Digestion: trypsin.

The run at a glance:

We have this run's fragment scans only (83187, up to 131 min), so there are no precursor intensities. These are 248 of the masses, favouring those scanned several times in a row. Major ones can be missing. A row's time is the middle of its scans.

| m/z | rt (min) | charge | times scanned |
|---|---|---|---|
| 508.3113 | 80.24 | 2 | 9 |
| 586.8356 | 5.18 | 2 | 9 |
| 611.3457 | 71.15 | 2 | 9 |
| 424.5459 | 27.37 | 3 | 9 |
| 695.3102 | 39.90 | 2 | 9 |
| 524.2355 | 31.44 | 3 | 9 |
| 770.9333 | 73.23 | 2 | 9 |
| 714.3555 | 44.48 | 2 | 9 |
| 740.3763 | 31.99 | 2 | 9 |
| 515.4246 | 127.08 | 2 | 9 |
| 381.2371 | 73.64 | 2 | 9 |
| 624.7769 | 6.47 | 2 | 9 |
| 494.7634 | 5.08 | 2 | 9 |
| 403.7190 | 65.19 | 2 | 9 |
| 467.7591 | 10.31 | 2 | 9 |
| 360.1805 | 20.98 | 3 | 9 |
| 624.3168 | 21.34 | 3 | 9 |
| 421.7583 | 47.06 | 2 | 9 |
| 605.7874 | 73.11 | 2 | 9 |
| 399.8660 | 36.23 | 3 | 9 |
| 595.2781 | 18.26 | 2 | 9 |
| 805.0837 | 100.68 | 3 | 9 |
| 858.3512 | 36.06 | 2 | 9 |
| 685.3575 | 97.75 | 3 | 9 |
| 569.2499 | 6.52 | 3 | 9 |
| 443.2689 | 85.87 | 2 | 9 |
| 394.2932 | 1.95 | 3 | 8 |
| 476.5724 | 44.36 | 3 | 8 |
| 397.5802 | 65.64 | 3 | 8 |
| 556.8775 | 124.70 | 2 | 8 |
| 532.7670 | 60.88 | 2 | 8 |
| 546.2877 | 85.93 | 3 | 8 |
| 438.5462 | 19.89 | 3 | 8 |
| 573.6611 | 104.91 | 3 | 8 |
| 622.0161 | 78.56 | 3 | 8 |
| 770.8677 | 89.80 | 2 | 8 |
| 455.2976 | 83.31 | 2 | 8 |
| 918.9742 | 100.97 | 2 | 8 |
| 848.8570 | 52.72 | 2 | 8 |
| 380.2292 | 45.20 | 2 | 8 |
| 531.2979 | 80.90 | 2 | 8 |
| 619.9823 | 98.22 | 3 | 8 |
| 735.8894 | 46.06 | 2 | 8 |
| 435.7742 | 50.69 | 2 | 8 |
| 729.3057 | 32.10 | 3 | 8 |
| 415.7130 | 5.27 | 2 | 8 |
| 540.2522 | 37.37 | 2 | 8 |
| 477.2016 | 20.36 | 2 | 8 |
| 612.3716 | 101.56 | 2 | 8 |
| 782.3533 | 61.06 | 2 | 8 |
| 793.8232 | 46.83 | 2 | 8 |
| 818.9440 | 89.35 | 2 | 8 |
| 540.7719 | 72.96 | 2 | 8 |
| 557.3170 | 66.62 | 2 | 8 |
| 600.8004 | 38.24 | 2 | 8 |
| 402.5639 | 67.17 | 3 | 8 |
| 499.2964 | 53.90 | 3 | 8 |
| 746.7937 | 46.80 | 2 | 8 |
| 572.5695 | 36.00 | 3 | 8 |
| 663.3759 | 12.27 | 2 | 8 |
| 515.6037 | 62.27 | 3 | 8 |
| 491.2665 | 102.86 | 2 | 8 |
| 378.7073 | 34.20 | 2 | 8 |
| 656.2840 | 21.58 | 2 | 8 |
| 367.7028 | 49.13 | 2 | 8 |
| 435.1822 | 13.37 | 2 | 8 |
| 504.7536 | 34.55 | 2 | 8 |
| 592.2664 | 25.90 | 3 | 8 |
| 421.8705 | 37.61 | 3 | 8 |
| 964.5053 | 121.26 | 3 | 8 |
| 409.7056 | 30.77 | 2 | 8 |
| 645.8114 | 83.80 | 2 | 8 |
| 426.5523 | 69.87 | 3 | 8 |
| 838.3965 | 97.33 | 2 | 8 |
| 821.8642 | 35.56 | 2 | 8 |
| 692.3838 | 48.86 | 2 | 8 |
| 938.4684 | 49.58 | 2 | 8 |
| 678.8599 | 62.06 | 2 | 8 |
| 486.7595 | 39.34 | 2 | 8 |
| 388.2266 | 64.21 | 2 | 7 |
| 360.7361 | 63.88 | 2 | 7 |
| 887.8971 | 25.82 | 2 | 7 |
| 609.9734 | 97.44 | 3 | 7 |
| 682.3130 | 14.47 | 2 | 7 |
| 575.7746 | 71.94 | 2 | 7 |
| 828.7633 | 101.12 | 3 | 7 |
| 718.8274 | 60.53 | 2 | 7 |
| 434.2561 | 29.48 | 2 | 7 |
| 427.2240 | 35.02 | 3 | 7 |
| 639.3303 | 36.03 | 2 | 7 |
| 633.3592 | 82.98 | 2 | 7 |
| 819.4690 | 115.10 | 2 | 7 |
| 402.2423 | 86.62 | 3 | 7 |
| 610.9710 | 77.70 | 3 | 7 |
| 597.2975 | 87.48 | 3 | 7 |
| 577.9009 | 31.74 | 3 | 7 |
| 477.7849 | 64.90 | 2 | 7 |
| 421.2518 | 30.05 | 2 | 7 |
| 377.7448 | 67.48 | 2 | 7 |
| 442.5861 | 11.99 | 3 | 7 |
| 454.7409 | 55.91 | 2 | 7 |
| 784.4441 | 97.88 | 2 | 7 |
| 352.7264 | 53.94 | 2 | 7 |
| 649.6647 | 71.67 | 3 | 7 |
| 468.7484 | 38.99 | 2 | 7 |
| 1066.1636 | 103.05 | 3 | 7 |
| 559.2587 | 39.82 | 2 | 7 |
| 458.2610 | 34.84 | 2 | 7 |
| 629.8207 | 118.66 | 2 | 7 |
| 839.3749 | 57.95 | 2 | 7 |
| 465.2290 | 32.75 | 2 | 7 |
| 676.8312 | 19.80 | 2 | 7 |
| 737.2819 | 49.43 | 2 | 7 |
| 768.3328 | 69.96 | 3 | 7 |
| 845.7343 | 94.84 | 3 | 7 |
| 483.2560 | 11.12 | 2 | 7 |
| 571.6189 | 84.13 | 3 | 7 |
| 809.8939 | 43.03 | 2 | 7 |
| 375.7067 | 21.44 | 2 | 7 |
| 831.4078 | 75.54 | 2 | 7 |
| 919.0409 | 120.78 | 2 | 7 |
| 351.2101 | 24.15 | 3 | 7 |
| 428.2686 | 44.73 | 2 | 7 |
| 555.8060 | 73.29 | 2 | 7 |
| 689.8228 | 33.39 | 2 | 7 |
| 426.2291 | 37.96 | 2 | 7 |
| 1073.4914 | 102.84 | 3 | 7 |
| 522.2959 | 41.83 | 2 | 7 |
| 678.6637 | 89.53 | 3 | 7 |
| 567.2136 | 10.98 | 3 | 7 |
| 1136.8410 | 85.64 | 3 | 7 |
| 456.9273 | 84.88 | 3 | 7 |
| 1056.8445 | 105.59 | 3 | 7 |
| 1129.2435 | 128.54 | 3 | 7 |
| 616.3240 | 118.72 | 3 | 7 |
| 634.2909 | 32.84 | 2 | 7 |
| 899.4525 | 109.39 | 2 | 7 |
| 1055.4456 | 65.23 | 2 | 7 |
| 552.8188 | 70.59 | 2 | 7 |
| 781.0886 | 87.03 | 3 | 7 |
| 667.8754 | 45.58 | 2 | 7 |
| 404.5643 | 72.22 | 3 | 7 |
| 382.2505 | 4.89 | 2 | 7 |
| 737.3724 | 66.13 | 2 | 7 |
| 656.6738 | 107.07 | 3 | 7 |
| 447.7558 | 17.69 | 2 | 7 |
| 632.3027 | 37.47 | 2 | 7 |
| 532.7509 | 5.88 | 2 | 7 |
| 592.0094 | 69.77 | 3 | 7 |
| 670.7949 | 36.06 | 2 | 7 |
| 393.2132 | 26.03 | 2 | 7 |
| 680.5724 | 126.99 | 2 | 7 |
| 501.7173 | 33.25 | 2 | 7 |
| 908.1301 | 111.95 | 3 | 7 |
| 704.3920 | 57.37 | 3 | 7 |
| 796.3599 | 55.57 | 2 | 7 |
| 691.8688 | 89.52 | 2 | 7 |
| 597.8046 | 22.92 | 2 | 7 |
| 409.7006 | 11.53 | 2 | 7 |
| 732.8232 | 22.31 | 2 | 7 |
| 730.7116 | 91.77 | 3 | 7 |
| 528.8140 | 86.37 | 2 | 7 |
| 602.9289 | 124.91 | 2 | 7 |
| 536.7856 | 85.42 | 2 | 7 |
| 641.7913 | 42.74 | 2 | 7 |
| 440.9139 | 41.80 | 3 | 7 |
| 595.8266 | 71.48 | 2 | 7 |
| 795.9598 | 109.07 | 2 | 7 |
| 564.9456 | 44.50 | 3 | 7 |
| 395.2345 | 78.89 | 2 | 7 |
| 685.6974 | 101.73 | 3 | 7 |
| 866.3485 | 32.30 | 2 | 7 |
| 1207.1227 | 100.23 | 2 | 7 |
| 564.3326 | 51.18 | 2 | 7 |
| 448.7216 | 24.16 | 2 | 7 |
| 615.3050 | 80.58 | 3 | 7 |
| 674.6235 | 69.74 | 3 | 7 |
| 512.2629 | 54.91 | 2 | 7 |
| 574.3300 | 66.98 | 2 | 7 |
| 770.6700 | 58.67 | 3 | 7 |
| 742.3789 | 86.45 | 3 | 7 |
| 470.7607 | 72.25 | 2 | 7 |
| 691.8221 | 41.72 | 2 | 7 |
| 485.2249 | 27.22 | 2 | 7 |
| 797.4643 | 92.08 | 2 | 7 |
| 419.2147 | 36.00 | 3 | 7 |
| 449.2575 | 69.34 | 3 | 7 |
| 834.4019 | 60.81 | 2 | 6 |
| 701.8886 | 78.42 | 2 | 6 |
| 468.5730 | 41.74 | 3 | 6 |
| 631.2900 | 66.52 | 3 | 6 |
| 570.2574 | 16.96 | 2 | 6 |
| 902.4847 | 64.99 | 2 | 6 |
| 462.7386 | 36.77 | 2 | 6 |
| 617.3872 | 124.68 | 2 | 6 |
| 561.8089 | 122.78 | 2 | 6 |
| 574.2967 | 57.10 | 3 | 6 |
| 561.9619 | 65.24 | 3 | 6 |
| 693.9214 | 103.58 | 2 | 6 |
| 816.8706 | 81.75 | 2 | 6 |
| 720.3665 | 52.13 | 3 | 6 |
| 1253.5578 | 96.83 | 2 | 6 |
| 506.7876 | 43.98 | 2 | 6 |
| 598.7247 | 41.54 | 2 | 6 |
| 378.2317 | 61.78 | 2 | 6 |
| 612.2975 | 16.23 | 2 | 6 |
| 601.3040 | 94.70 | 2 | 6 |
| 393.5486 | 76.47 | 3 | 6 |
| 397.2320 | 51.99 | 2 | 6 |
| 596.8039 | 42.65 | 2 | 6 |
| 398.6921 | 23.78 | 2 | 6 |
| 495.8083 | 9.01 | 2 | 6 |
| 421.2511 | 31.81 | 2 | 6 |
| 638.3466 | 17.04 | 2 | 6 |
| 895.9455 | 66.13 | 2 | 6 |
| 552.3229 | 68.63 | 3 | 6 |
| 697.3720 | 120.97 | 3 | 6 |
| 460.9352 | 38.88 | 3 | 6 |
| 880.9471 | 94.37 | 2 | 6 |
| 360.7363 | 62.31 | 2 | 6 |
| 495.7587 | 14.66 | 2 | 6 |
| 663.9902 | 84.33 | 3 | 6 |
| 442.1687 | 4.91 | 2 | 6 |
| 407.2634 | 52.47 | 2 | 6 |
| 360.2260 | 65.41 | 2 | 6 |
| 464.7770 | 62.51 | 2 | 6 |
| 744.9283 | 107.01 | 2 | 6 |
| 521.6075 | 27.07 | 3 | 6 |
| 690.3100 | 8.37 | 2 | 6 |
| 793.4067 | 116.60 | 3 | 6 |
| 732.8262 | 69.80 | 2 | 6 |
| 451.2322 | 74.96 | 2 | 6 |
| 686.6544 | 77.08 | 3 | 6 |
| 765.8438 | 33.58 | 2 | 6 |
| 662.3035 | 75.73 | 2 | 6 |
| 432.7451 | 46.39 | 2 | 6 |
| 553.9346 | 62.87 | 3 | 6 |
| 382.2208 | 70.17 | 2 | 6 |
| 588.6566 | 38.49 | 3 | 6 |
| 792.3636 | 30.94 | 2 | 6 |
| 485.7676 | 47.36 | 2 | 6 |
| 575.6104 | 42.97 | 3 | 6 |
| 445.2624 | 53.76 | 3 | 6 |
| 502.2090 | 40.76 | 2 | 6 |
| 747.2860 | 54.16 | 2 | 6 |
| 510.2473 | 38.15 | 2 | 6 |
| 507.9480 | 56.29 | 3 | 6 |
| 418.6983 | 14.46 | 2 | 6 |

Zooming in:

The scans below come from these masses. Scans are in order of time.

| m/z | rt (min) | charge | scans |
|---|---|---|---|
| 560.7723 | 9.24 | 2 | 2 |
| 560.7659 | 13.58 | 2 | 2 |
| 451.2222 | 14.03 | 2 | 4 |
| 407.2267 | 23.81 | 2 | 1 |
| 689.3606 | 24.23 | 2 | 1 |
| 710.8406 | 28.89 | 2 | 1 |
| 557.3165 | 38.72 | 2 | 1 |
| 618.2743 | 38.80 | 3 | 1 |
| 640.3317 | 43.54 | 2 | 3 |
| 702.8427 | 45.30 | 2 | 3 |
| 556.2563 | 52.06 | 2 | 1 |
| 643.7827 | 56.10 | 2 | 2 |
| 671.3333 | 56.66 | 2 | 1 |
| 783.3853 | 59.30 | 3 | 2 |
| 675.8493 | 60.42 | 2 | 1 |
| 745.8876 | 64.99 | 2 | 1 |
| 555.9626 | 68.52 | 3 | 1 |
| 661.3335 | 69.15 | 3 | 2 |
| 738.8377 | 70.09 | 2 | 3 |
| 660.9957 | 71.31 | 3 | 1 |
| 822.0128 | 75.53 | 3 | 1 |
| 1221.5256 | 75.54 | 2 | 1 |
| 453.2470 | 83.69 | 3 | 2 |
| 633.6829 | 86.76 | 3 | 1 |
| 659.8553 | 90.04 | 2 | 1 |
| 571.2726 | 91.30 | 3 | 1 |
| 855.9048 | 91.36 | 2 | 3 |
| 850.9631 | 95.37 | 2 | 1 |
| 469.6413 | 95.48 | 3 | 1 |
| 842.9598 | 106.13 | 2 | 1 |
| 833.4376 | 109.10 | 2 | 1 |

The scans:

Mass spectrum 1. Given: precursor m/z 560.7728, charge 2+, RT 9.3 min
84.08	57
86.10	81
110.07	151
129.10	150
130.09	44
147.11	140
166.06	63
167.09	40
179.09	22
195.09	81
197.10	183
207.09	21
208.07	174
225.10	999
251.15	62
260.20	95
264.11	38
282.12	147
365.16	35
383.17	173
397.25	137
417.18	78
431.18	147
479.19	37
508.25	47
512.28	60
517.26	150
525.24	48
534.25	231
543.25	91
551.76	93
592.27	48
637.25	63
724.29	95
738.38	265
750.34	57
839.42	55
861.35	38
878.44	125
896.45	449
Annotation: [(147.11, "y(1) +K"), (260.20, "y(2) +L"), (397.25, "y(3) +H"), (512.28, "y(4) +D"), (738.38, "y(6) +PE"), (839.42, "y(7) +T"), (896.45, "y(8) +G"), (517.26, "y(9)^2 +H"), (225.10, "b(2) +SH"), (282.12, "b(3) +G"), (383.17, "b(4) +T"), (724.29, "b(7) +PED"), (861.35, "b(8) +H"), (431.18, "b(8)^2"), (129.10, "y(1)-H2O"), (130.09, "y(1)-NH3"), (878.44, "y(8)-H2O"), (508.25, "y(9)-H2O^2"), (207.09, "b(2)-H2O"), (264.11, "b(3)-H2O"), (365.16, "b(4)-H2O"), (197.10, "a(2)"), (551.76, "p-H2O^2"), (167.09, "int HG-CO"), (195.09, "int HG"), (251.15, "int HL"), (592.27, "int PEDHL"), (84.08, "imm(K-NH3)"), (86.10, "imm(L/I)"), (110.07, "imm(H)")]
Possible identities:
  SHGTPEDHLK (confidence 0.99)

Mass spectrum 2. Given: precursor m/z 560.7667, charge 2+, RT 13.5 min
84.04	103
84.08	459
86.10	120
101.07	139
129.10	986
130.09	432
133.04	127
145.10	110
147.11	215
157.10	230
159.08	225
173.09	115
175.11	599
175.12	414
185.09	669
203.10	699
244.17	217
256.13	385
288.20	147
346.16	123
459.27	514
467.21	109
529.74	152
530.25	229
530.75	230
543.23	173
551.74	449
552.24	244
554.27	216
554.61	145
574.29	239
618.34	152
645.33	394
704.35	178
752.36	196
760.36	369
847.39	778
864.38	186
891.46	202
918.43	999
Annotation: [(175.12, "y(1) +R"), (459.27, "y(4) +GVQ"), (574.29, "y(5) +D"), (645.33, "y(6) +A"), (760.36, "y(7) +D"), (847.39, "y(8) +S"), (918.43, "y(9) +A"), (203.10, "b(2) +TT"), (185.09, "b(2)-H2O"), (256.13, "b(3)-H2O"), (175.11, "a(2)"), (129.10, "int GV-CO"), (145.10, "int TA-CO"), (157.10, "int GV"), (159.08, "int AS"), (173.09, "int TA"), (84.04, "imm(Q-NH3)"), (101.07, "imm(Q)")]
Possible identities:
  TTASDADGVQR (confidence 0.99)

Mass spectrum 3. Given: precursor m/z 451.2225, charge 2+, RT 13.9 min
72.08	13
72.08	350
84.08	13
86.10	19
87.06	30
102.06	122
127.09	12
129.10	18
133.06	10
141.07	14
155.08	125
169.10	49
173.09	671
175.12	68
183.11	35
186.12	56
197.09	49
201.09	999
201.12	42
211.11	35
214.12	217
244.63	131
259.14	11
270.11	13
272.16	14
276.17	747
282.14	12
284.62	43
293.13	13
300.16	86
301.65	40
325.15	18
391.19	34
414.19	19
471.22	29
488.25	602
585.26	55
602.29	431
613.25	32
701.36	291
Annotation: [(175.12, "y(1) +R"), (276.17, "y(2) +T"), (391.19, "y(3) +D"), (488.25, "y(4) +P"), (244.63, "y(4)^2"), (602.29, "y(5) +N"), (301.65, "y(5)^2"), (701.36, "y(6) +V"), (201.09, "b(2) +AE"), (300.16, "b(3) +V"), (414.19, "b(4) +N"), (259.14, "y(2)-NH3"), (471.22, "y(4)-NH3"), (585.26, "y(5)-NH3"), (293.13, "y(5)-NH3^2"), (282.14, "b(3)-H2O"), (173.09, "a(2)"), (272.16, "a(3)"), (186.12, "int VN-CO"), (214.12, "int VN"), (72.08, "imm(V)"), (87.06, "imm(N)"), (102.06, "imm(E)")]
Possible identities:
  AEVNPDTR (confidence 0.99)

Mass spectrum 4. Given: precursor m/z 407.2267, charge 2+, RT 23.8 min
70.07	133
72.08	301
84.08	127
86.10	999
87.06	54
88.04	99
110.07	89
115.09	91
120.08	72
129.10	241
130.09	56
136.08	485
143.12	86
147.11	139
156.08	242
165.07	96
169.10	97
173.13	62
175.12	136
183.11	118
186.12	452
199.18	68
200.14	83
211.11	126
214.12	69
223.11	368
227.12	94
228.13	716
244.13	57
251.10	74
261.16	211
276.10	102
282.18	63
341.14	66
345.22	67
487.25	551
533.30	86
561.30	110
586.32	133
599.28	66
Annotation: [(147.11, "y(1) +K"), (261.16, "y(2) +N"), (487.25, "y(4) +PE"), (244.13, "y(4)^2"), (586.32, "y(5) +V"), (228.13, "b(2) +LN"), (129.10, "y(1)-H2O"), (130.09, "y(1)-NH3"), (211.11, "b(2)-NH3"), (200.14, "a(2)"), (186.12, "int NV-CO"), (214.12, "int NV"), (341.14, "int PEN"), (70.07, "imm(P)"), (72.08, "imm(V)"), (84.08, "imm(K-NH3)"), (86.10, "imm(L/I)"), (87.06, "imm(N)")]
Possible identities:
  LNVPENK (confidence 0.90)

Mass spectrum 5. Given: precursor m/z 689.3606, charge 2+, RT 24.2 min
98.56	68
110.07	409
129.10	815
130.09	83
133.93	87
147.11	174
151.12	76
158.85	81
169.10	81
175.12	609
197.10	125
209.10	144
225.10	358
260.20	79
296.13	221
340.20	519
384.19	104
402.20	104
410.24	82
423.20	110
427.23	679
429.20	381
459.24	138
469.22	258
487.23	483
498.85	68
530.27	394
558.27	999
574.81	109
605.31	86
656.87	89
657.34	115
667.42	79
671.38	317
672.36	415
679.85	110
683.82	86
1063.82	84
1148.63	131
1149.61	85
Annotation: none
Possible identities: no reliable match

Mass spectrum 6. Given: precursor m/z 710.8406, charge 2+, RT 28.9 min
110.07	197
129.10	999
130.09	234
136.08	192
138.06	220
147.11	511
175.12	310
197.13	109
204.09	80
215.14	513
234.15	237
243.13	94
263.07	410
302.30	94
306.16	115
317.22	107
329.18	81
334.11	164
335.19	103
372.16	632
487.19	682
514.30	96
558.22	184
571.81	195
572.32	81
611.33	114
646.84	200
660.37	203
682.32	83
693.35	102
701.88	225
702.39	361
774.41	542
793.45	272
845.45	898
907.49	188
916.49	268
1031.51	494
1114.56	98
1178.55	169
Annotation: [(147.11, "y(1) +K"), (317.22, "y(3) +AV"), (660.37, "y(7)"), (774.41, "y(8) +N"), (845.45, "y(9) +A"), (916.49, "y(10) +A"), (1031.51, "y(11) +D"), (1178.55, "y(12) +M[Oxidation]"), (243.13, "b(2) +EI"), (129.10, "y(1)-H2O"), (130.09, "y(1)-NH3"), (372.16, "b(3)-H2O"), (487.19, "b(4)-H2O"), (558.22, "b(5)-H2O"), (215.14, "a(2)"), (263.07, "int M[Oxidation]D"), (334.11, "int M[Oxidation]DA")]
Possible identities:
  EIM[Oxidation]DAANNTGAAVK (confidence 0.99)

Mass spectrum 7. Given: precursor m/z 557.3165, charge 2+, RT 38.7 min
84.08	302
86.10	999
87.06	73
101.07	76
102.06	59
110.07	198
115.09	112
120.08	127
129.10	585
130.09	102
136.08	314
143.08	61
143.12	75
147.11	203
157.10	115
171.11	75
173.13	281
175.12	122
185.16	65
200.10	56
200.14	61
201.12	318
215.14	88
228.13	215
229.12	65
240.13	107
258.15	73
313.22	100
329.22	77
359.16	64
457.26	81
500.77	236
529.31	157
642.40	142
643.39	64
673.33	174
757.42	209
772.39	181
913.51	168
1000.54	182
Annotation: [(147.11, "y(1) +K"), (529.31, "y(4) +PRE"), (642.40, "y(5) +L"), (757.42, "y(6) +D"), (913.51, "y(8) +GV"), (457.26, "y(8)^2"), (1000.54, "y(9) +S"), (500.77, "y(9)^2"), (201.12, "b(2) +IS"), (258.15, "b(3) +G"), (129.10, "y(1)-H2O"), (130.09, "y(1)-NH3"), (240.13, "b(3)-H2O"), (173.13, "a(2)"), (157.10, "int GV"), (229.12, "int DL"), (359.16, "int SGVD"), (84.08, "imm(K-NH3)"), (86.10, "imm(L/I)"), (102.06, "imm(E)")]
Possible identities:
  ISGVDLPREK (confidence 0.99)

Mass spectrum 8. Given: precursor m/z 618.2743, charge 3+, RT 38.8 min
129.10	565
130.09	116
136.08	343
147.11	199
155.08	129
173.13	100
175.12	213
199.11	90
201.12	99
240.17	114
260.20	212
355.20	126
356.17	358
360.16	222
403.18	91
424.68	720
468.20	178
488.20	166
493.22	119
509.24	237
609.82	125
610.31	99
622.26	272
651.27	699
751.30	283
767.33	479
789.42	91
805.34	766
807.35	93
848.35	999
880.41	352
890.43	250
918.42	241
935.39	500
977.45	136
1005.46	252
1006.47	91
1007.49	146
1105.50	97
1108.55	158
Annotation: [(175.12, "y(1) +R"), (493.22, "y(4) +C[Carbamidomethyl]AS"), (622.26, "y(5) +E"), (751.30, "y(6) +E"), (848.35, "y(7) +P"), (424.68, "y(7)^2"), (935.39, "y(8) +S"), (468.20, "y(8)^2"), (1105.50, "y(10) +GI"), (488.20, "b(4)"), (651.27, "b(5) +Y"), (805.34, "b(7) +PG"), (403.18, "b(7)^2"), (918.42, "b(8) +I"), (1005.46, "b(9) +S"), (890.43, "a(8)"), (155.08, "int PG"), (173.13, "int IS-CO"), (201.12, "int IS"), (355.20, "int PGIS"), (136.08, "imm(Y)")]
Possible identities:
  RNC[Carbamidomethyl]GYPGISPEEC[Carbamidomethyl]ASR (confidence 0.99)

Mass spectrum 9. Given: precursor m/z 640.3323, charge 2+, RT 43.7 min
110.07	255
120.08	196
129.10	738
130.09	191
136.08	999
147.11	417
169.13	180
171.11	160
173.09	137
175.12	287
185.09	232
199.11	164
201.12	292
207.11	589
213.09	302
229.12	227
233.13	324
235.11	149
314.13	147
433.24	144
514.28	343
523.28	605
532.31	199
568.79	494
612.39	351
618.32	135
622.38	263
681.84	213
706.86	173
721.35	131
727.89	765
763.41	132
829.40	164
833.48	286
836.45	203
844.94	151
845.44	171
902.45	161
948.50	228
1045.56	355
Annotation: [(147.11, "y(1) +K"), (433.24, "y(4) +ANT"), (532.31, "y(5) +V"), (833.48, "y(8) +TTV"), (948.50, "y(9) +D"), (1045.56, "y(10) +P"), (523.28, "y(10)^2"), (235.11, "b(2) +AY"), (129.10, "y(1)-H2O"), (130.09, "y(1)-NH3"), (514.28, "y(10)-H2O^2"), (829.40, "b(8)-H2O"), (207.11, "a(2)"), (171.11, "int VA"), (185.09, "int PD-CO"), (201.12, "int TV"), (213.09, "int PD"), (314.13, "int PDT"), (136.08, "imm(Y)")]
Possible identities:
  AYPDTTVVANTK (confidence 0.99)

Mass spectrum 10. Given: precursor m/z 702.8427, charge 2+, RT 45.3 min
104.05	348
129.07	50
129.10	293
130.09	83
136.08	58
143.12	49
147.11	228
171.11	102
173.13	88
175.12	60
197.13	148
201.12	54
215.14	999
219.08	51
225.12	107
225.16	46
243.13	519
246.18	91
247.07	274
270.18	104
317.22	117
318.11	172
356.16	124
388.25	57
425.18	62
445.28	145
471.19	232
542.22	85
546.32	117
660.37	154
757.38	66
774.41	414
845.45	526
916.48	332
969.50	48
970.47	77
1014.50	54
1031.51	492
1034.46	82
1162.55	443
Against scan 6, this peptide measures about 16.00 Da lighter. Shared peaks include that scan's b(2), y(1), y(3), y(7), y(8), y(9), y(10) and y(11). Shifted by that mass: that scan's y(12) to 1162.55.
Annotation: [(147.11, "y(1) +K"), (246.18, "y(2) +V"), (317.22, "y(3) +A"), (388.25, "y(4) +A"), (445.28, "y(5) +G"), (546.32, "y(6) +T"), (660.37, "y(7) +N"), (774.41, "y(8) +N"), (845.45, "y(9) +A"), (916.48, "y(10) +A"), (1031.51, "y(11) +D"), (1162.55, "y(12) +M"), (243.13, "b(2) +EI"), (129.10, "y(1)-H2O"), (130.09, "y(1)-NH3"), (757.38, "y(8)-NH3"), (225.12, "b(2)-H2O"), (356.16, "b(3)-H2O"), (471.19, "b(4)-H2O"), (542.22, "b(5)-H2O"), (215.14, "a(2)"), (129.07, "int GA"), (143.12, "int AV-CO"), (171.11, "int AV"), (219.08, "int MD-CO"), (247.07, "int MD"), (318.11, "int MDA"), (104.05, "imm(M)")]
Possible identities:
  EIMDAANNTGAAVK (confidence 0.99)

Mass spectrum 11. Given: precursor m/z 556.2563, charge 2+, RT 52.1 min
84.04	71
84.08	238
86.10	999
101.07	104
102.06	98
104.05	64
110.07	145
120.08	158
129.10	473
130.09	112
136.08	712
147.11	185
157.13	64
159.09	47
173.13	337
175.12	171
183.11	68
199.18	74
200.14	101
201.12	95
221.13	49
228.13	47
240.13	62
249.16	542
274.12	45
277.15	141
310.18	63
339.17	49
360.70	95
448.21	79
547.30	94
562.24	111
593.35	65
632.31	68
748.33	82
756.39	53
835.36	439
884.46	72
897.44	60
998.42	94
Annotation: [(147.11, "y(1) +K"), (448.21, "y(4) +GED"), (562.24, "y(5) +N"), (748.33, "y(6) +W"), (835.36, "y(7) +S"), (998.42, "y(8) +Y"), (277.15, "b(2) +LY"), (129.10, "y(1)-H2O"), (130.09, "y(1)-NH3"), (249.16, "a(2)"), (274.12, "int SW"), (84.04, "imm(E-H2O)"), (84.08, "imm(K-NH3)"), (86.10, "imm(L/I)"), (102.06, "imm(E)"), (136.08, "imm(Y)"), (159.09, "imm(W)")]
Possible identities:
  LYSWNGEDK (confidence 0.99)

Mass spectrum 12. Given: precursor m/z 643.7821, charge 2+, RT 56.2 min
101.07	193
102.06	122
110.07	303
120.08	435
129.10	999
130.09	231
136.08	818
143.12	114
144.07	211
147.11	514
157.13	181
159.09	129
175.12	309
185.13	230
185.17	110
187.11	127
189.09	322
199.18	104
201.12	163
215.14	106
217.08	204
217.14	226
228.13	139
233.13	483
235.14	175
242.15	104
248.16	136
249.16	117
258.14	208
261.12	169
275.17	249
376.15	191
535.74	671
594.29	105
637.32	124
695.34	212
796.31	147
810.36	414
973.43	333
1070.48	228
Annotation: [(147.11, "y(1) +K"), (275.17, "y(2) +Q"), (594.29, "y(5) +GFD"), (695.34, "y(6) +T"), (810.36, "y(7) +D"), (973.43, "y(8) +Y"), (1070.48, "y(9) +P"), (535.74, "y(9)^2"), (217.08, "b(2) +DT"), (129.10, "y(1)-H2O"), (130.09, "y(1)-NH3"), (258.14, "y(2)-NH3"), (189.09, "a(2)"), (233.13, "int PY-CO"), (261.12, "int PY"), (376.15, "int PYD"), (101.07, "imm(Q)"), (120.08, "imm(F)"), (136.08, "imm(Y)")]
Possible identities:
  DTPYDTGFDQK (confidence 0.99)

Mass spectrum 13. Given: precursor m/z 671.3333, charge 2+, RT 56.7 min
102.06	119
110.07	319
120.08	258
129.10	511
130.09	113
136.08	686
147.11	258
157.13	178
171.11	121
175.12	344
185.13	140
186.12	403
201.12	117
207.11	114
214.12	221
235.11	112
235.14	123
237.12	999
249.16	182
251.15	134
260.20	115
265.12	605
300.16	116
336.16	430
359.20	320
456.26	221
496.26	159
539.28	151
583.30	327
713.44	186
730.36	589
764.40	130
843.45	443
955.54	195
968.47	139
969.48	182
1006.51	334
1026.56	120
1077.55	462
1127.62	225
Annotation: [(175.12, "y(1) +R"), (359.20, "y(3) +PS"), (496.26, "y(4) +H"), (583.30, "y(5) +S"), (730.36, "y(6) +F"), (843.45, "y(7) +L"), (1006.51, "y(8) +Y"), (1077.55, "y(9) +A"), (539.28, "y(9)^2"), (265.12, "b(2) +TY"), (336.16, "b(3) +A"), (237.12, "a(2)"), (207.11, "int YA-CO"), (235.11, "int YA"), (110.07, "imm(H)"), (120.08, "imm(F)"), (136.08, "imm(Y)")]
Possible identities:
  TYAYLFSHPSR (confidence 0.99)

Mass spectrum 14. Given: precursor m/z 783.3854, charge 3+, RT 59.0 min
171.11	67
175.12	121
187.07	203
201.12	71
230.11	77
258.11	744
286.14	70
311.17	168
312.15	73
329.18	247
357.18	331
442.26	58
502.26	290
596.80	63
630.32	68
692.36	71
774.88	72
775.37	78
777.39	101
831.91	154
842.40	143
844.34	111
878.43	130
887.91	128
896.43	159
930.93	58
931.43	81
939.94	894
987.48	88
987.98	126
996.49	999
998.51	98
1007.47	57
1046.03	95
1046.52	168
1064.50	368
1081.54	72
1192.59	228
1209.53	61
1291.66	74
Annotation: [(175.12, "y(1) +R"), (502.26, "y(4) +PTE"), (630.32, "y(5) +Q"), (777.39, "y(6) +F"), (878.43, "y(7) +T"), (1007.47, "y(8) +E"), (1064.50, "y(9) +G"), (1192.59, "y(10) +K"), (596.80, "y(10)^2"), (1291.66, "y(11) +V"), (774.88, "y(13)^2 +EQ"), (831.91, "y(14)^2 +N"), (896.43, "y(15)^2 +E"), (939.94, "y(16)^2 +S"), (996.49, "y(17)^2 +L"), (1046.03, "y(18)^2 +V"), (1081.54, "y(19)^2 +A"), (187.07, "b(2) +AD"), (258.11, "b(3) +A"), (357.18, "b(4) +V"), (887.91, "y(15)-NH3^2"), (930.93, "y(16)-H2O^2"), (931.43, "y(16)-NH3^2"), (987.48, "y(17)-H2O^2"), (987.98, "y(17)-NH3^2"), (230.11, "a(3)"), (329.18, "a(4)"), (171.11, "int AV"), (201.12, "int LS"), (286.14, "int DAV"), (1046.52, "y(18)^2+i")]
Possible identities:
  ADAVLSENEQVKGETFQPTER (confidence 0.99)

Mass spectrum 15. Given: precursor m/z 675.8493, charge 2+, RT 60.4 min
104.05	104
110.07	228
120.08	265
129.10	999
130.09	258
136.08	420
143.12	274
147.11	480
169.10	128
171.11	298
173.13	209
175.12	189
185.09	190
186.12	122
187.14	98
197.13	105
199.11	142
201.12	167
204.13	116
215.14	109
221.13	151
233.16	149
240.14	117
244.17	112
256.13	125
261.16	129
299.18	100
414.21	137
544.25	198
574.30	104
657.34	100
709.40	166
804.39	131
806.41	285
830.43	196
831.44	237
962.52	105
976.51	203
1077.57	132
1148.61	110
Annotation: [(147.11, "y(1) +K"), (806.41, "y(8)"), (976.51, "y(10) +GI"), (1077.57, "y(11) +T"), (1148.61, "y(12) +A"), (129.10, "y(1)-H2O"), (130.09, "y(1)-NH3"), (185.09, "b(2)-H2O"), (256.13, "b(3)-H2O"), (414.21, "b(5)-H2O"), (104.05, "imm(M)")]
Possible identities:
  TTATGITAADAMVK (confidence 0.90)

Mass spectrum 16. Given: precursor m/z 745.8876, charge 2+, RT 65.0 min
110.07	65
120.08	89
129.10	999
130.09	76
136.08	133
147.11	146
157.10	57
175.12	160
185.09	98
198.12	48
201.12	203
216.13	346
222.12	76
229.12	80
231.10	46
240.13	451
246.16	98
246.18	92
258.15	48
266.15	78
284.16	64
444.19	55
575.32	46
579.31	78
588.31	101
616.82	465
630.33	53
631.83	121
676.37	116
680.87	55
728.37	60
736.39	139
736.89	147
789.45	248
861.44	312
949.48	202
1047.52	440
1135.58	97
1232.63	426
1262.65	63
Annotation: [(175.12, "y(1) +R"), (246.16, "y(2) +A"), (575.32, "y(5) +SLE"), (676.37, "y(6) +T"), (861.44, "y(8) +NA"), (1047.52, "y(9) +W"), (588.31, "y(10)^2 +K"), (1262.65, "y(11) +S"), (631.83, "y(11)^2"), (229.12, "b(2) +DI"), (630.33, "b(5) +SKW"), (579.31, "y(10)-H2O^2"), (201.12, "a(2)"), (736.89, "p-H2O^2")]
Possible identities:
  DISKWNATSLEAR (confidence 0.95)
Probably co-isolated: EKPSVC[Carbamidomethyl]PLGFEVK (2+), giving y(1) 147.11, b(2) 258.15, y(7) 789.45, y(8) 949.48, y(10) 1135.58, y(11) 1232.63

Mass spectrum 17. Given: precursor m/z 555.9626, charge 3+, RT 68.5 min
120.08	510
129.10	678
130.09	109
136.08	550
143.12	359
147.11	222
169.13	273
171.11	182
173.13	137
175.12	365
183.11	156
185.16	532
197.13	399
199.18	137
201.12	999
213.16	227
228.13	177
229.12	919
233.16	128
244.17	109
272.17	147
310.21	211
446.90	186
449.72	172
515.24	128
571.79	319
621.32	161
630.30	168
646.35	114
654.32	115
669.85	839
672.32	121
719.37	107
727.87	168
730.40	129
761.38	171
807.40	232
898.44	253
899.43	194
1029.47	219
Annotation: [(175.12, "y(1) +R"), (646.35, "y(5)"), (761.38, "y(6) +D"), (898.44, "y(7) +H"), (449.72, "y(7)^2"), (1029.47, "y(8) +M"), (515.24, "y(8)^2"), (571.79, "y(9)^2 +I"), (621.32, "y(10)^2 +V"), (669.85, "y(11)^2 +P"), (446.90, "y(11)^3"), (719.37, "y(12)^2 +V"), (229.12, "b(2) +DL"), (201.12, "a(2)"), (169.13, "int VP-CO"), (185.16, "int LV-CO"), (197.13, "int VP"), (213.16, "int LV"), (310.21, "int LVP")]
Possible identities:
  DLVPVIMHDEKVDR (confidence 0.90)

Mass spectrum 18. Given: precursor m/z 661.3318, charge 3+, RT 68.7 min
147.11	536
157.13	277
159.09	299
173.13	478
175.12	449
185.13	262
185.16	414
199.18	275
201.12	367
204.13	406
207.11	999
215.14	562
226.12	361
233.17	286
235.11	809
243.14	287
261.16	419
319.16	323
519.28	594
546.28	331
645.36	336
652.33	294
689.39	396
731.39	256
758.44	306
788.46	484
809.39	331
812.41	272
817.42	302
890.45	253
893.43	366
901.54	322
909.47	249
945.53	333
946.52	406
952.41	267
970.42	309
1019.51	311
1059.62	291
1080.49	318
Annotation: [(147.11, "y(1) +K"), (204.13, "y(2) +G"), (319.16, "y(3) +D"), (519.28, "y(5) +TV"), (235.11, "b(2) +YA"), (207.11, "a(2)")]
Possible identities:
  YALADKVEAGEDSITVDGK as its M+1 isotope (confidence 0.90)

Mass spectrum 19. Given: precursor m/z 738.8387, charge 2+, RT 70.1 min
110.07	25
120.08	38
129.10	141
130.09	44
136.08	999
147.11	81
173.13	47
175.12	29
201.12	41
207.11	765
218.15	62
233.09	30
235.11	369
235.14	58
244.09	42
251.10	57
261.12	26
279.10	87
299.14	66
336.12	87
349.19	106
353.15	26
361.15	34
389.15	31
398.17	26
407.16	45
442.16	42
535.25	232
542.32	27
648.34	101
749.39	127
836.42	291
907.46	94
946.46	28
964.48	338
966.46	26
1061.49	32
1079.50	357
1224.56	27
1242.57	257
Annotation: [(147.11, "y(1) +K"), (218.15, "y(2) +A"), (349.19, "y(3) +M"), (535.25, "y(5) +GE"), (648.34, "y(6) +I"), (749.39, "y(7) +T"), (836.42, "y(8) +S"), (907.46, "y(9) +A"), (964.48, "y(10) +G"), (1079.50, "y(11) +D"), (1242.57, "y(12) +Y"), (235.11, "b(2) +AY"), (398.17, "b(3) +Y"), (129.10, "y(1)-H2O"), (130.09, "y(1)-NH3"), (201.12, "y(2)-NH3"), (946.46, "y(10)-H2O"), (1061.49, "y(11)-H2O"), (1224.56, "y(12)-H2O"), (207.11, "a(2)"), (244.09, "int DGA"), (251.10, "int YD-CO"), (279.10, "int YD"), (336.12, "int YDG"), (389.15, "int GEMA"), (407.16, "int YDGA"), (442.16, "int YYD"), (136.08, "imm(Y)")]
Possible identities:
  AYYDGASTIGEMAK (confidence 0.99)

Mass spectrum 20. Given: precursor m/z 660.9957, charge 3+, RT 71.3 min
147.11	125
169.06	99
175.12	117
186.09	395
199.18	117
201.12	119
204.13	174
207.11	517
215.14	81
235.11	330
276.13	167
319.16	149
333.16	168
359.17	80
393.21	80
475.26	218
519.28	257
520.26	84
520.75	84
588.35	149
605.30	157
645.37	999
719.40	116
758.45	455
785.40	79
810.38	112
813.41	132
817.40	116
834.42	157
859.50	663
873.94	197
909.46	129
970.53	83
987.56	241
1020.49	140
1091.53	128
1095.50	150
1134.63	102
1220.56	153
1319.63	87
Annotation: [(147.11, "y(1) +K"), (204.13, "y(2) +G"), (319.16, "y(3) +D"), (519.28, "y(5) +TV"), (719.40, "y(7) +SI"), (834.42, "y(8) +D"), (1020.49, "y(10) +GE"), (1091.53, "y(11) +A"), (1220.56, "y(12) +E"), (1319.63, "y(13) +V"), (817.40, "y(16)^2 +ADK"), (873.94, "y(17)^2 +L"), (909.46, "y(18)^2 +A"), (235.11, "b(2) +YA"), (207.11, "a(2)")]
Possible identities:
  YALADKVEAGEDSITVDGK (confidence 0.99)
Probably co-isolated: ANFQTIGLSAAAR (2+), giving y(1) 175.12, b(2) 186.09, b(3) 333.16, y(5) 475.26, y(6) 588.35, y(7) 645.37, y(8) 758.45, y(9) 859.50, y(10) 987.56, y(11) 1134.63

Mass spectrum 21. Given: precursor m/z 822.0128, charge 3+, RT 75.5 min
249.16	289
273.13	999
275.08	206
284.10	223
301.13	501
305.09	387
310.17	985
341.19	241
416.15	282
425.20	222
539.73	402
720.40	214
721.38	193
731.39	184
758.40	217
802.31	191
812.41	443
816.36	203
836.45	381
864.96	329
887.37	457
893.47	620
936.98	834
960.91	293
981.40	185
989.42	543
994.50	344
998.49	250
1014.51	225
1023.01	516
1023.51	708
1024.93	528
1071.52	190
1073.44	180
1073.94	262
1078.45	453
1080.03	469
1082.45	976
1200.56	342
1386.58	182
Annotation: none
Possible identities: unassigned

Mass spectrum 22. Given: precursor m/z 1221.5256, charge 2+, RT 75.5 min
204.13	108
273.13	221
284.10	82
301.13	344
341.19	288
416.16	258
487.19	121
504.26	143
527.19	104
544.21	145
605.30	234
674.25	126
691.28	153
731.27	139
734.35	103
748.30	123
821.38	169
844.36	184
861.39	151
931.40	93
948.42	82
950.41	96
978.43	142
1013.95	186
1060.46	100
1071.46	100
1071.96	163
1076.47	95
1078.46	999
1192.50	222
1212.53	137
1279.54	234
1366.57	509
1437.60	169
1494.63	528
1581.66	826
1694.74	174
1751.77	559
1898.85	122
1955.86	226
Annotation: [(204.13, "y(2) +GK"), (341.19, "y(3) +H"), (504.26, "y(4) +Y"), (605.30, "y(5) +T"), (734.35, "y(6) +E"), (821.38, "y(7) +S"), (1078.46, "y(9) +PC[Carbamidomethyl]"), (1192.50, "y(10) +N"), (1279.54, "y(11) +S"), (1366.57, "y(12) +S"), (1437.60, "y(13) +A"), (1494.63, "y(14) +G"), (1581.66, "y(15) +S"), (1694.74, "y(16) +L"), (1751.77, "y(17) +G"), (1955.86, "y(19) +GF"), (978.43, "y(19)^2"), (1013.95, "y(20)^2 +A"), (1071.46, "y(21)^2 +D"), (301.13, "b(2) +NW"), (416.16, "b(3) +D"), (487.19, "b(4) +A"), (544.21, "b(5) +G"), (691.28, "b(6) +F"), (748.30, "b(7) +G"), (861.39, "b(8) +L"), (948.42, "b(9) +S"), (1076.47, "b(11) +GA"), (1060.46, "y(9)-H2O"), (284.10, "b(2)-NH3"), (527.19, "b(5)-NH3"), (674.25, "b(6)-NH3"), (731.27, "b(7)-NH3"), (844.36, "b(8)-NH3"), (931.40, "b(9)-NH3"), (273.13, "a(2)"), (1212.53, "p-H2O^2"), (1071.96, "y(21)^2+i")]
Possible identities:
  NWDAGFGLSGASSNPC[Carbamidomethyl]SETYHGK (confidence 0.99)

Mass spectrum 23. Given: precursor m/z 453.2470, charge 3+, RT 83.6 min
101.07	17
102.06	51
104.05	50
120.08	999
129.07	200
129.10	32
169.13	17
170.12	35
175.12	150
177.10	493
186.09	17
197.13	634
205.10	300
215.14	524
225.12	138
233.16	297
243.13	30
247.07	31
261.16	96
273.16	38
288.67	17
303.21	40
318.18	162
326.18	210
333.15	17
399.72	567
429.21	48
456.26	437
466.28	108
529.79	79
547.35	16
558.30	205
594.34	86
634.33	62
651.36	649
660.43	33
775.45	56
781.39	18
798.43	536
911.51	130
Annotation: [(175.12, "y(1) +R"), (303.21, "y(2) +K"), (466.28, "y(3) +Y"), (594.34, "y(4) +Q"), (651.36, "y(5) +G"), (326.18, "y(5)^2"), (798.43, "y(6) +F"), (399.72, "y(6)^2"), (911.51, "y(7) +L"), (456.26, "y(7)^2"), (529.79, "y(8)^2 +F"), (558.30, "y(9)^2 +G"), (243.13, "b(2) +EI"), (634.33, "y(5)-NH3"), (781.39, "y(6)-NH3"), (225.12, "b(2)-H2O"), (429.21, "b(4)-H2O"), (102.06, "a(1)"), (215.14, "a(2)"), (177.10, "int GF-CO"), (186.09, "int GQ"), (205.10, "int GF"), (233.16, "int FL-CO"), (261.16, "int FL"), (318.18, "int IGF"), (333.15, "int FGQ"), (101.07, "imm(Q)"), (120.08, "imm(F)")]
Possible identities:
  EIGFLFGQYKR (confidence 0.99)

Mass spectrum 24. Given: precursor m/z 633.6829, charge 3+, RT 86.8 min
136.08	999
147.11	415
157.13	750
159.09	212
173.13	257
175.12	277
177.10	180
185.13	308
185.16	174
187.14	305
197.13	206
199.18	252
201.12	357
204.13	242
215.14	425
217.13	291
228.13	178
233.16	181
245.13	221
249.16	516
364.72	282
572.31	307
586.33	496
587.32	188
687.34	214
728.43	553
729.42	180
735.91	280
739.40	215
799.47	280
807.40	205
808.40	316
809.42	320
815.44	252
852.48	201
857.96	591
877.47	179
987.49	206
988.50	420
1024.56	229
Annotation: [(147.11, "y(1) +K"), (204.13, "y(2) +G"), (728.43, "y(7)"), (364.72, "y(7)^2"), (799.47, "y(8) +A"), (735.91, "y(13)^2"), (809.42, "y(14)^2 +F"), (857.96, "y(15)^2 +P"), (572.31, "y(15)^3"), (185.13, "b(2) +AL"), (987.49, "b(8)"), (157.13, "a(2)"), (159.09, "imm(W)")]
Possible identities:
  ALPFWEDKIAPALKDGK (confidence 0.99)

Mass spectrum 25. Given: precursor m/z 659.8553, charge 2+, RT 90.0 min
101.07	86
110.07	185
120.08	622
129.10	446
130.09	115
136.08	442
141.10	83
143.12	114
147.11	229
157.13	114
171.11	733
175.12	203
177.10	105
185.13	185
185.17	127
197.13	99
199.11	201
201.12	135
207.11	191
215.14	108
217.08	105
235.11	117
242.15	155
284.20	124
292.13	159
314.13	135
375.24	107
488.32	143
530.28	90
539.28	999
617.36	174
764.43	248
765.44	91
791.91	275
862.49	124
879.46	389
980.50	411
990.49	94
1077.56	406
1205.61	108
Annotation: [(175.12, "y(1) +R"), (375.24, "y(3) +TV"), (617.36, "y(5) +E[Methyl]V"), (764.43, "y(6) +F"), (879.46, "y(7) +D"), (980.50, "y(8) +T"), (1077.56, "y(9) +P"), (539.28, "y(9)^2"), (1205.61, "y(11) +GA"), (171.11, "b(2) +LG"), (242.15, "b(3) +A"), (530.28, "y(9)-H2O^2"), (143.12, "a(2)"), (199.11, "int PT"), (201.12, "int VT"), (217.08, "int TD"), (314.13, "int PTD"), (120.08, "imm(F)")]
Possible identities:
  LGAPTDFE[Methyl]VTVR (confidence 0.40)

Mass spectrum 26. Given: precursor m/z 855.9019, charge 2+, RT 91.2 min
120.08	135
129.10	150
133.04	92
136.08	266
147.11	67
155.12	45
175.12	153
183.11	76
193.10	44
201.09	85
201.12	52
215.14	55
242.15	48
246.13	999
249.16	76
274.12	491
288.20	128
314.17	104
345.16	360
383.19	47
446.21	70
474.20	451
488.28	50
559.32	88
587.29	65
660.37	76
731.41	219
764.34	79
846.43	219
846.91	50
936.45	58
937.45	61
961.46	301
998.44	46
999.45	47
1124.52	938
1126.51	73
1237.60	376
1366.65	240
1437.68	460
Annotation: [(175.12, "y(1) +R"), (288.20, "y(2) +I"), (488.28, "y(4) +AE"), (559.32, "y(5) +A"), (660.37, "y(6) +T"), (731.41, "y(7) +A"), (846.43, "y(8) +D"), (961.46, "y(9) +D"), (1124.52, "y(10) +Y"), (1237.60, "y(11) +I"), (1366.65, "y(12) +E"), (1437.68, "y(13) +A"), (274.12, "b(2) +C[Carbamidomethyl]I"), (345.16, "b(3) +A"), (474.20, "b(4) +E"), (587.29, "b(5) +I"), (133.04, "a(1)"), (246.13, "a(2)"), (446.21, "a(4)"), (201.09, "int AE"), (314.17, "int IAE"), (136.08, "imm(Y)")]
Possible identities:
  C[Carbamidomethyl]IAEIYDDATAAEIR (confidence 0.99)

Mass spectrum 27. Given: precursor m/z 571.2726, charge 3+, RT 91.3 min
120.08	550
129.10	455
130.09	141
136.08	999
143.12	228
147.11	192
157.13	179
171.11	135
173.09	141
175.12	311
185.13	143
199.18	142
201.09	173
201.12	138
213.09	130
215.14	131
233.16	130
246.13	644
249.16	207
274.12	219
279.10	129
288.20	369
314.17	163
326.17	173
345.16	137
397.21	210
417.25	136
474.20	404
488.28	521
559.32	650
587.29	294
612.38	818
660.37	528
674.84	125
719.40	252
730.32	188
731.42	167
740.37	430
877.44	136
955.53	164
Annotation: [(175.12, "y(1) +R"), (288.20, "y(2) +I"), (417.25, "y(3) +E"), (488.28, "y(4) +A"), (559.32, "y(5) +A"), (660.37, "y(6) +T"), (274.12, "b(2) +C[Carbamidomethyl]I"), (345.16, "b(3) +A"), (474.20, "b(4) +E"), (587.29, "b(5) +I"), (246.13, "a(2)"), (157.13, "int IA-CO"), (173.09, "int AT"), (185.13, "int IA"), (201.09, "int AE"), (279.10, "int YD"), (314.17, "int IAE"), (136.08, "imm(Y)")]
Possible identities:
  C[Carbamidomethyl]IAEIYDDATAAEIR as its M+1 isotope (confidence 0.99)

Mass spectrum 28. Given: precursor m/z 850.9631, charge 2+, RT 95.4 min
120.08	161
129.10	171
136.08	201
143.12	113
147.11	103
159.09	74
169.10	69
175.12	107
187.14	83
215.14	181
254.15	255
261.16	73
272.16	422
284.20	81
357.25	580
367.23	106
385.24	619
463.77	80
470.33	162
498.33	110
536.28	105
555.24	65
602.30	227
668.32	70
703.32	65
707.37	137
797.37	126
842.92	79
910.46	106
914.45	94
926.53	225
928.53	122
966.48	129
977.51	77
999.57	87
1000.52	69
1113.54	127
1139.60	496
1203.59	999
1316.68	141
Annotation: [(147.11, "y(1) +K"), (536.28, "y(4) +ELM[Oxidation]"), (977.51, "y(8)"), (1203.59, "y(10) +PE"), (602.30, "y(10)^2"), (1316.68, "y(11) +I"), (215.14, "b(2) +LT"), (272.16, "b(3) +G"), (385.24, "b(4) +I"), (498.33, "b(5) +I"), (129.10, "y(1)-H2O"), (1139.60, "y(10)-CH4SO"), (254.15, "b(3)-H2O"), (367.23, "b(4)-H2O"), (187.14, "a(2)"), (357.25, "a(4)"), (470.33, "a(5)"), (284.20, "int GII"), (555.24, "int PEEQA"), (668.32, "int PEEQAI")]
Possible identities:
  LTGIIPEEQAIELM[Oxidation]K (confidence 0.99)
Probably co-isolated: ITNNM[Oxidation]FC[Carbamidomethyl]VGFLEGGK (2+), giving y(3) 261.16, y(7) 707.37, y(9) 966.48, y(10) 1113.54

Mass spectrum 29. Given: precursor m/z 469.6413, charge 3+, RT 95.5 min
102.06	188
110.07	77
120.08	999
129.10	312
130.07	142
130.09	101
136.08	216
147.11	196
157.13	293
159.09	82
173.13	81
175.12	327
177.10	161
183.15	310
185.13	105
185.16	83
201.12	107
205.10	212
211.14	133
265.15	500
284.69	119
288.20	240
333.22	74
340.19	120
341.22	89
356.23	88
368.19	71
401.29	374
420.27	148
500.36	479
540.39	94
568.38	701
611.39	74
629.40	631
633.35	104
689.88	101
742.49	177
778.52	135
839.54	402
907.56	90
Annotation: [(175.12, "y(1) +R"), (288.20, "y(2) +I"), (401.29, "y(3) +I"), (500.36, "y(4) +V"), (629.40, "y(5) +E"), (742.49, "y(6) +L"), (839.54, "y(7) +P"), (420.27, "y(7)^2"), (356.23, "b(3) +KVQ"), (568.38, "b(5) +IV"), (284.69, "b(5)^2"), (333.22, "b(6)^2 +P"), (778.52, "b(7) +L"), (907.56, "b(8) +E"), (611.39, "y(5)-H2O"), (211.14, "b(2)-NH3"), (540.39, "a(5)"), (340.19, "int PLE"), (102.06, "imm(E)")]
Possible identities:
  KVQIVPLEVIIR (confidence 0.99)

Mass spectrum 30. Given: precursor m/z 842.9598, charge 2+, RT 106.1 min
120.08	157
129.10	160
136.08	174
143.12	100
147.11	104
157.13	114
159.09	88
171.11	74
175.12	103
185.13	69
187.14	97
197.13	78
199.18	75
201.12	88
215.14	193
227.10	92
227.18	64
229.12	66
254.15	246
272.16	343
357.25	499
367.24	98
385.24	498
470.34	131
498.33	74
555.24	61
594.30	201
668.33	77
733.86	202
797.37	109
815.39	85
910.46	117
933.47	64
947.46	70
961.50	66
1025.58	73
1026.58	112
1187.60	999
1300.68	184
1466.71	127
Compared with scan 28, this peptide measures about 16.01 Da lighter. The peaks in common include that scan's b(2), b(3), b(4), b(5) and y(1). Moved by the same mass, divided by the ion's charge: that scan's y(8) to 961.50, y(10) to 1187.60, y(10)^2 to 594.30, y(11) to 1300.68.
Annotation: [(147.11, "y(1) +K"), (961.50, "y(8)"), (1187.60, "y(10) +PE"), (594.30, "y(10)^2"), (1300.68, "y(11) +I"), (215.14, "b(2) +LT"), (272.16, "b(3) +G"), (385.24, "b(4) +I"), (498.33, "b(5) +I"), (129.10, "y(1)-H2O"), (197.13, "b(2)-H2O"), (254.15, "b(3)-H2O"), (367.24, "b(4)-H2O"), (187.14, "a(2)"), (357.25, "a(4)"), (470.34, "a(5)"), (143.12, "int GI-CO"), (157.13, "int AI-CO"), (171.11, "int GI"), (185.13, "int AI"), (199.18, "int II-CO"), (227.10, "int PE"), (227.18, "int II"), (668.33, "int PEEQAI")]
Possible identities:
  LTGIIPEEQAIELMK (confidence 0.90)

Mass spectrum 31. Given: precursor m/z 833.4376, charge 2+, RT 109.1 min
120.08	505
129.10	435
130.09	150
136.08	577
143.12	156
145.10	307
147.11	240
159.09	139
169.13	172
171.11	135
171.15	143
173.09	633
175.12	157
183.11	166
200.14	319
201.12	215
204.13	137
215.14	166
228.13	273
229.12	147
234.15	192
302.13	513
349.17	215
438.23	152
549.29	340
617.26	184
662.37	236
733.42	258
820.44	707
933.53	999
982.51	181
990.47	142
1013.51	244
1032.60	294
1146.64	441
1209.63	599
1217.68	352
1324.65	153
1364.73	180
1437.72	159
Annotation: [(147.11, "y(1) +K"), (234.15, "y(2) +S"), (349.17, "y(3) +D"), (549.29, "y(5) +SI"), (662.37, "y(6) +L"), (733.42, "y(7) +A"), (820.44, "y(8) +S"), (933.53, "y(9) +L"), (1032.60, "y(10) +V"), (1146.64, "y(11) +N"), (1217.68, "y(12) +A"), (1364.73, "y(13) +F"), (173.09, "b(2) +TA"), (302.13, "b(3) +E"), (129.10, "y(1)-H2O"), (130.09, "y(1)-NH3"), (617.26, "b(6)-NH3"), (145.10, "a(2)"), (183.11, "int LS-H2O"), (201.12, "int LS"), (229.12, "int ID"), (120.08, "imm(F)")]
Possible identities:
  TAEFANVLSALSIDSK (confidence 0.99)

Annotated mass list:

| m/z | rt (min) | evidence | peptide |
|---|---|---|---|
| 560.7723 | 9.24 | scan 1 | SHGTPEDHLK |
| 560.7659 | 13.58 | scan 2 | TTASDADGVQR |
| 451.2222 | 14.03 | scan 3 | AEVNPDTR |
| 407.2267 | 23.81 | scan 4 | LNVPENK |
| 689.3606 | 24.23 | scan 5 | no label |
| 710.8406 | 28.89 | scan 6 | EIM[Oxidation]DAANNTGAAVK |
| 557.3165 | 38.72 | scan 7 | ISGVDLPREK |
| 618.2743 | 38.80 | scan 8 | RNC[Carbamidomethyl]GYPGISPEEC[Carbamidomethyl]ASR |
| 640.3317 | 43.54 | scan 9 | AYPDTTVVANTK |
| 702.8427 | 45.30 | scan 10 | EIMDAANNTGAAVK |
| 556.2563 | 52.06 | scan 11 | LYSWNGEDK |
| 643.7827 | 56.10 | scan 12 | DTPYDTGFDQK |
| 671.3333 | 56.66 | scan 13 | TYAYLFSHPSR |
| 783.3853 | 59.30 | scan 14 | ADAVLSENEQVKGETFQPTER |
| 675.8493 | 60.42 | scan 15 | TTATGITAADAMVK |
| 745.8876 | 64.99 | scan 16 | DISKWNATSLEAR |
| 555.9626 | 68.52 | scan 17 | DLVPVIMHDEKVDR |
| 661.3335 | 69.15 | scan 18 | YALADKVEAGEDSITVDGK as its M+1 isotope |
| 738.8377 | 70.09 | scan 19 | AYYDGASTIGEMAK |
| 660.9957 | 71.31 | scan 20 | YALADKVEAGEDSITVDGK |
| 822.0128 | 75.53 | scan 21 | no label |
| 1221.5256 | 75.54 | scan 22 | NWDAGFGLSGASSNPC[Carbamidomethyl]SETYHGK |
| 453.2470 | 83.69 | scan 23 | EIGFLFGQYKR |
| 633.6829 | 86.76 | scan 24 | ALPFWEDKIAPALKDGK |
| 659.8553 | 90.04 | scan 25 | LGAPTDFE[Methyl]VTVR (only a guess) |
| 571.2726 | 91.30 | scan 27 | C[Carbamidomethyl]IAEIYDDATAAEIR as its M+1 isotope |
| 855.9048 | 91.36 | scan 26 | C[Carbamidomethyl]IAEIYDDATAAEIR |
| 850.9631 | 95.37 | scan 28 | LTGIIPEEQAIELM[Oxidation]K |
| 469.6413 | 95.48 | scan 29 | KVQIVPLEVIIR |
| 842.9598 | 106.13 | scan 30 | LTGIIPEEQAIELMK |
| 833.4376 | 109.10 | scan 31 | TAEFANVLSALSIDSK |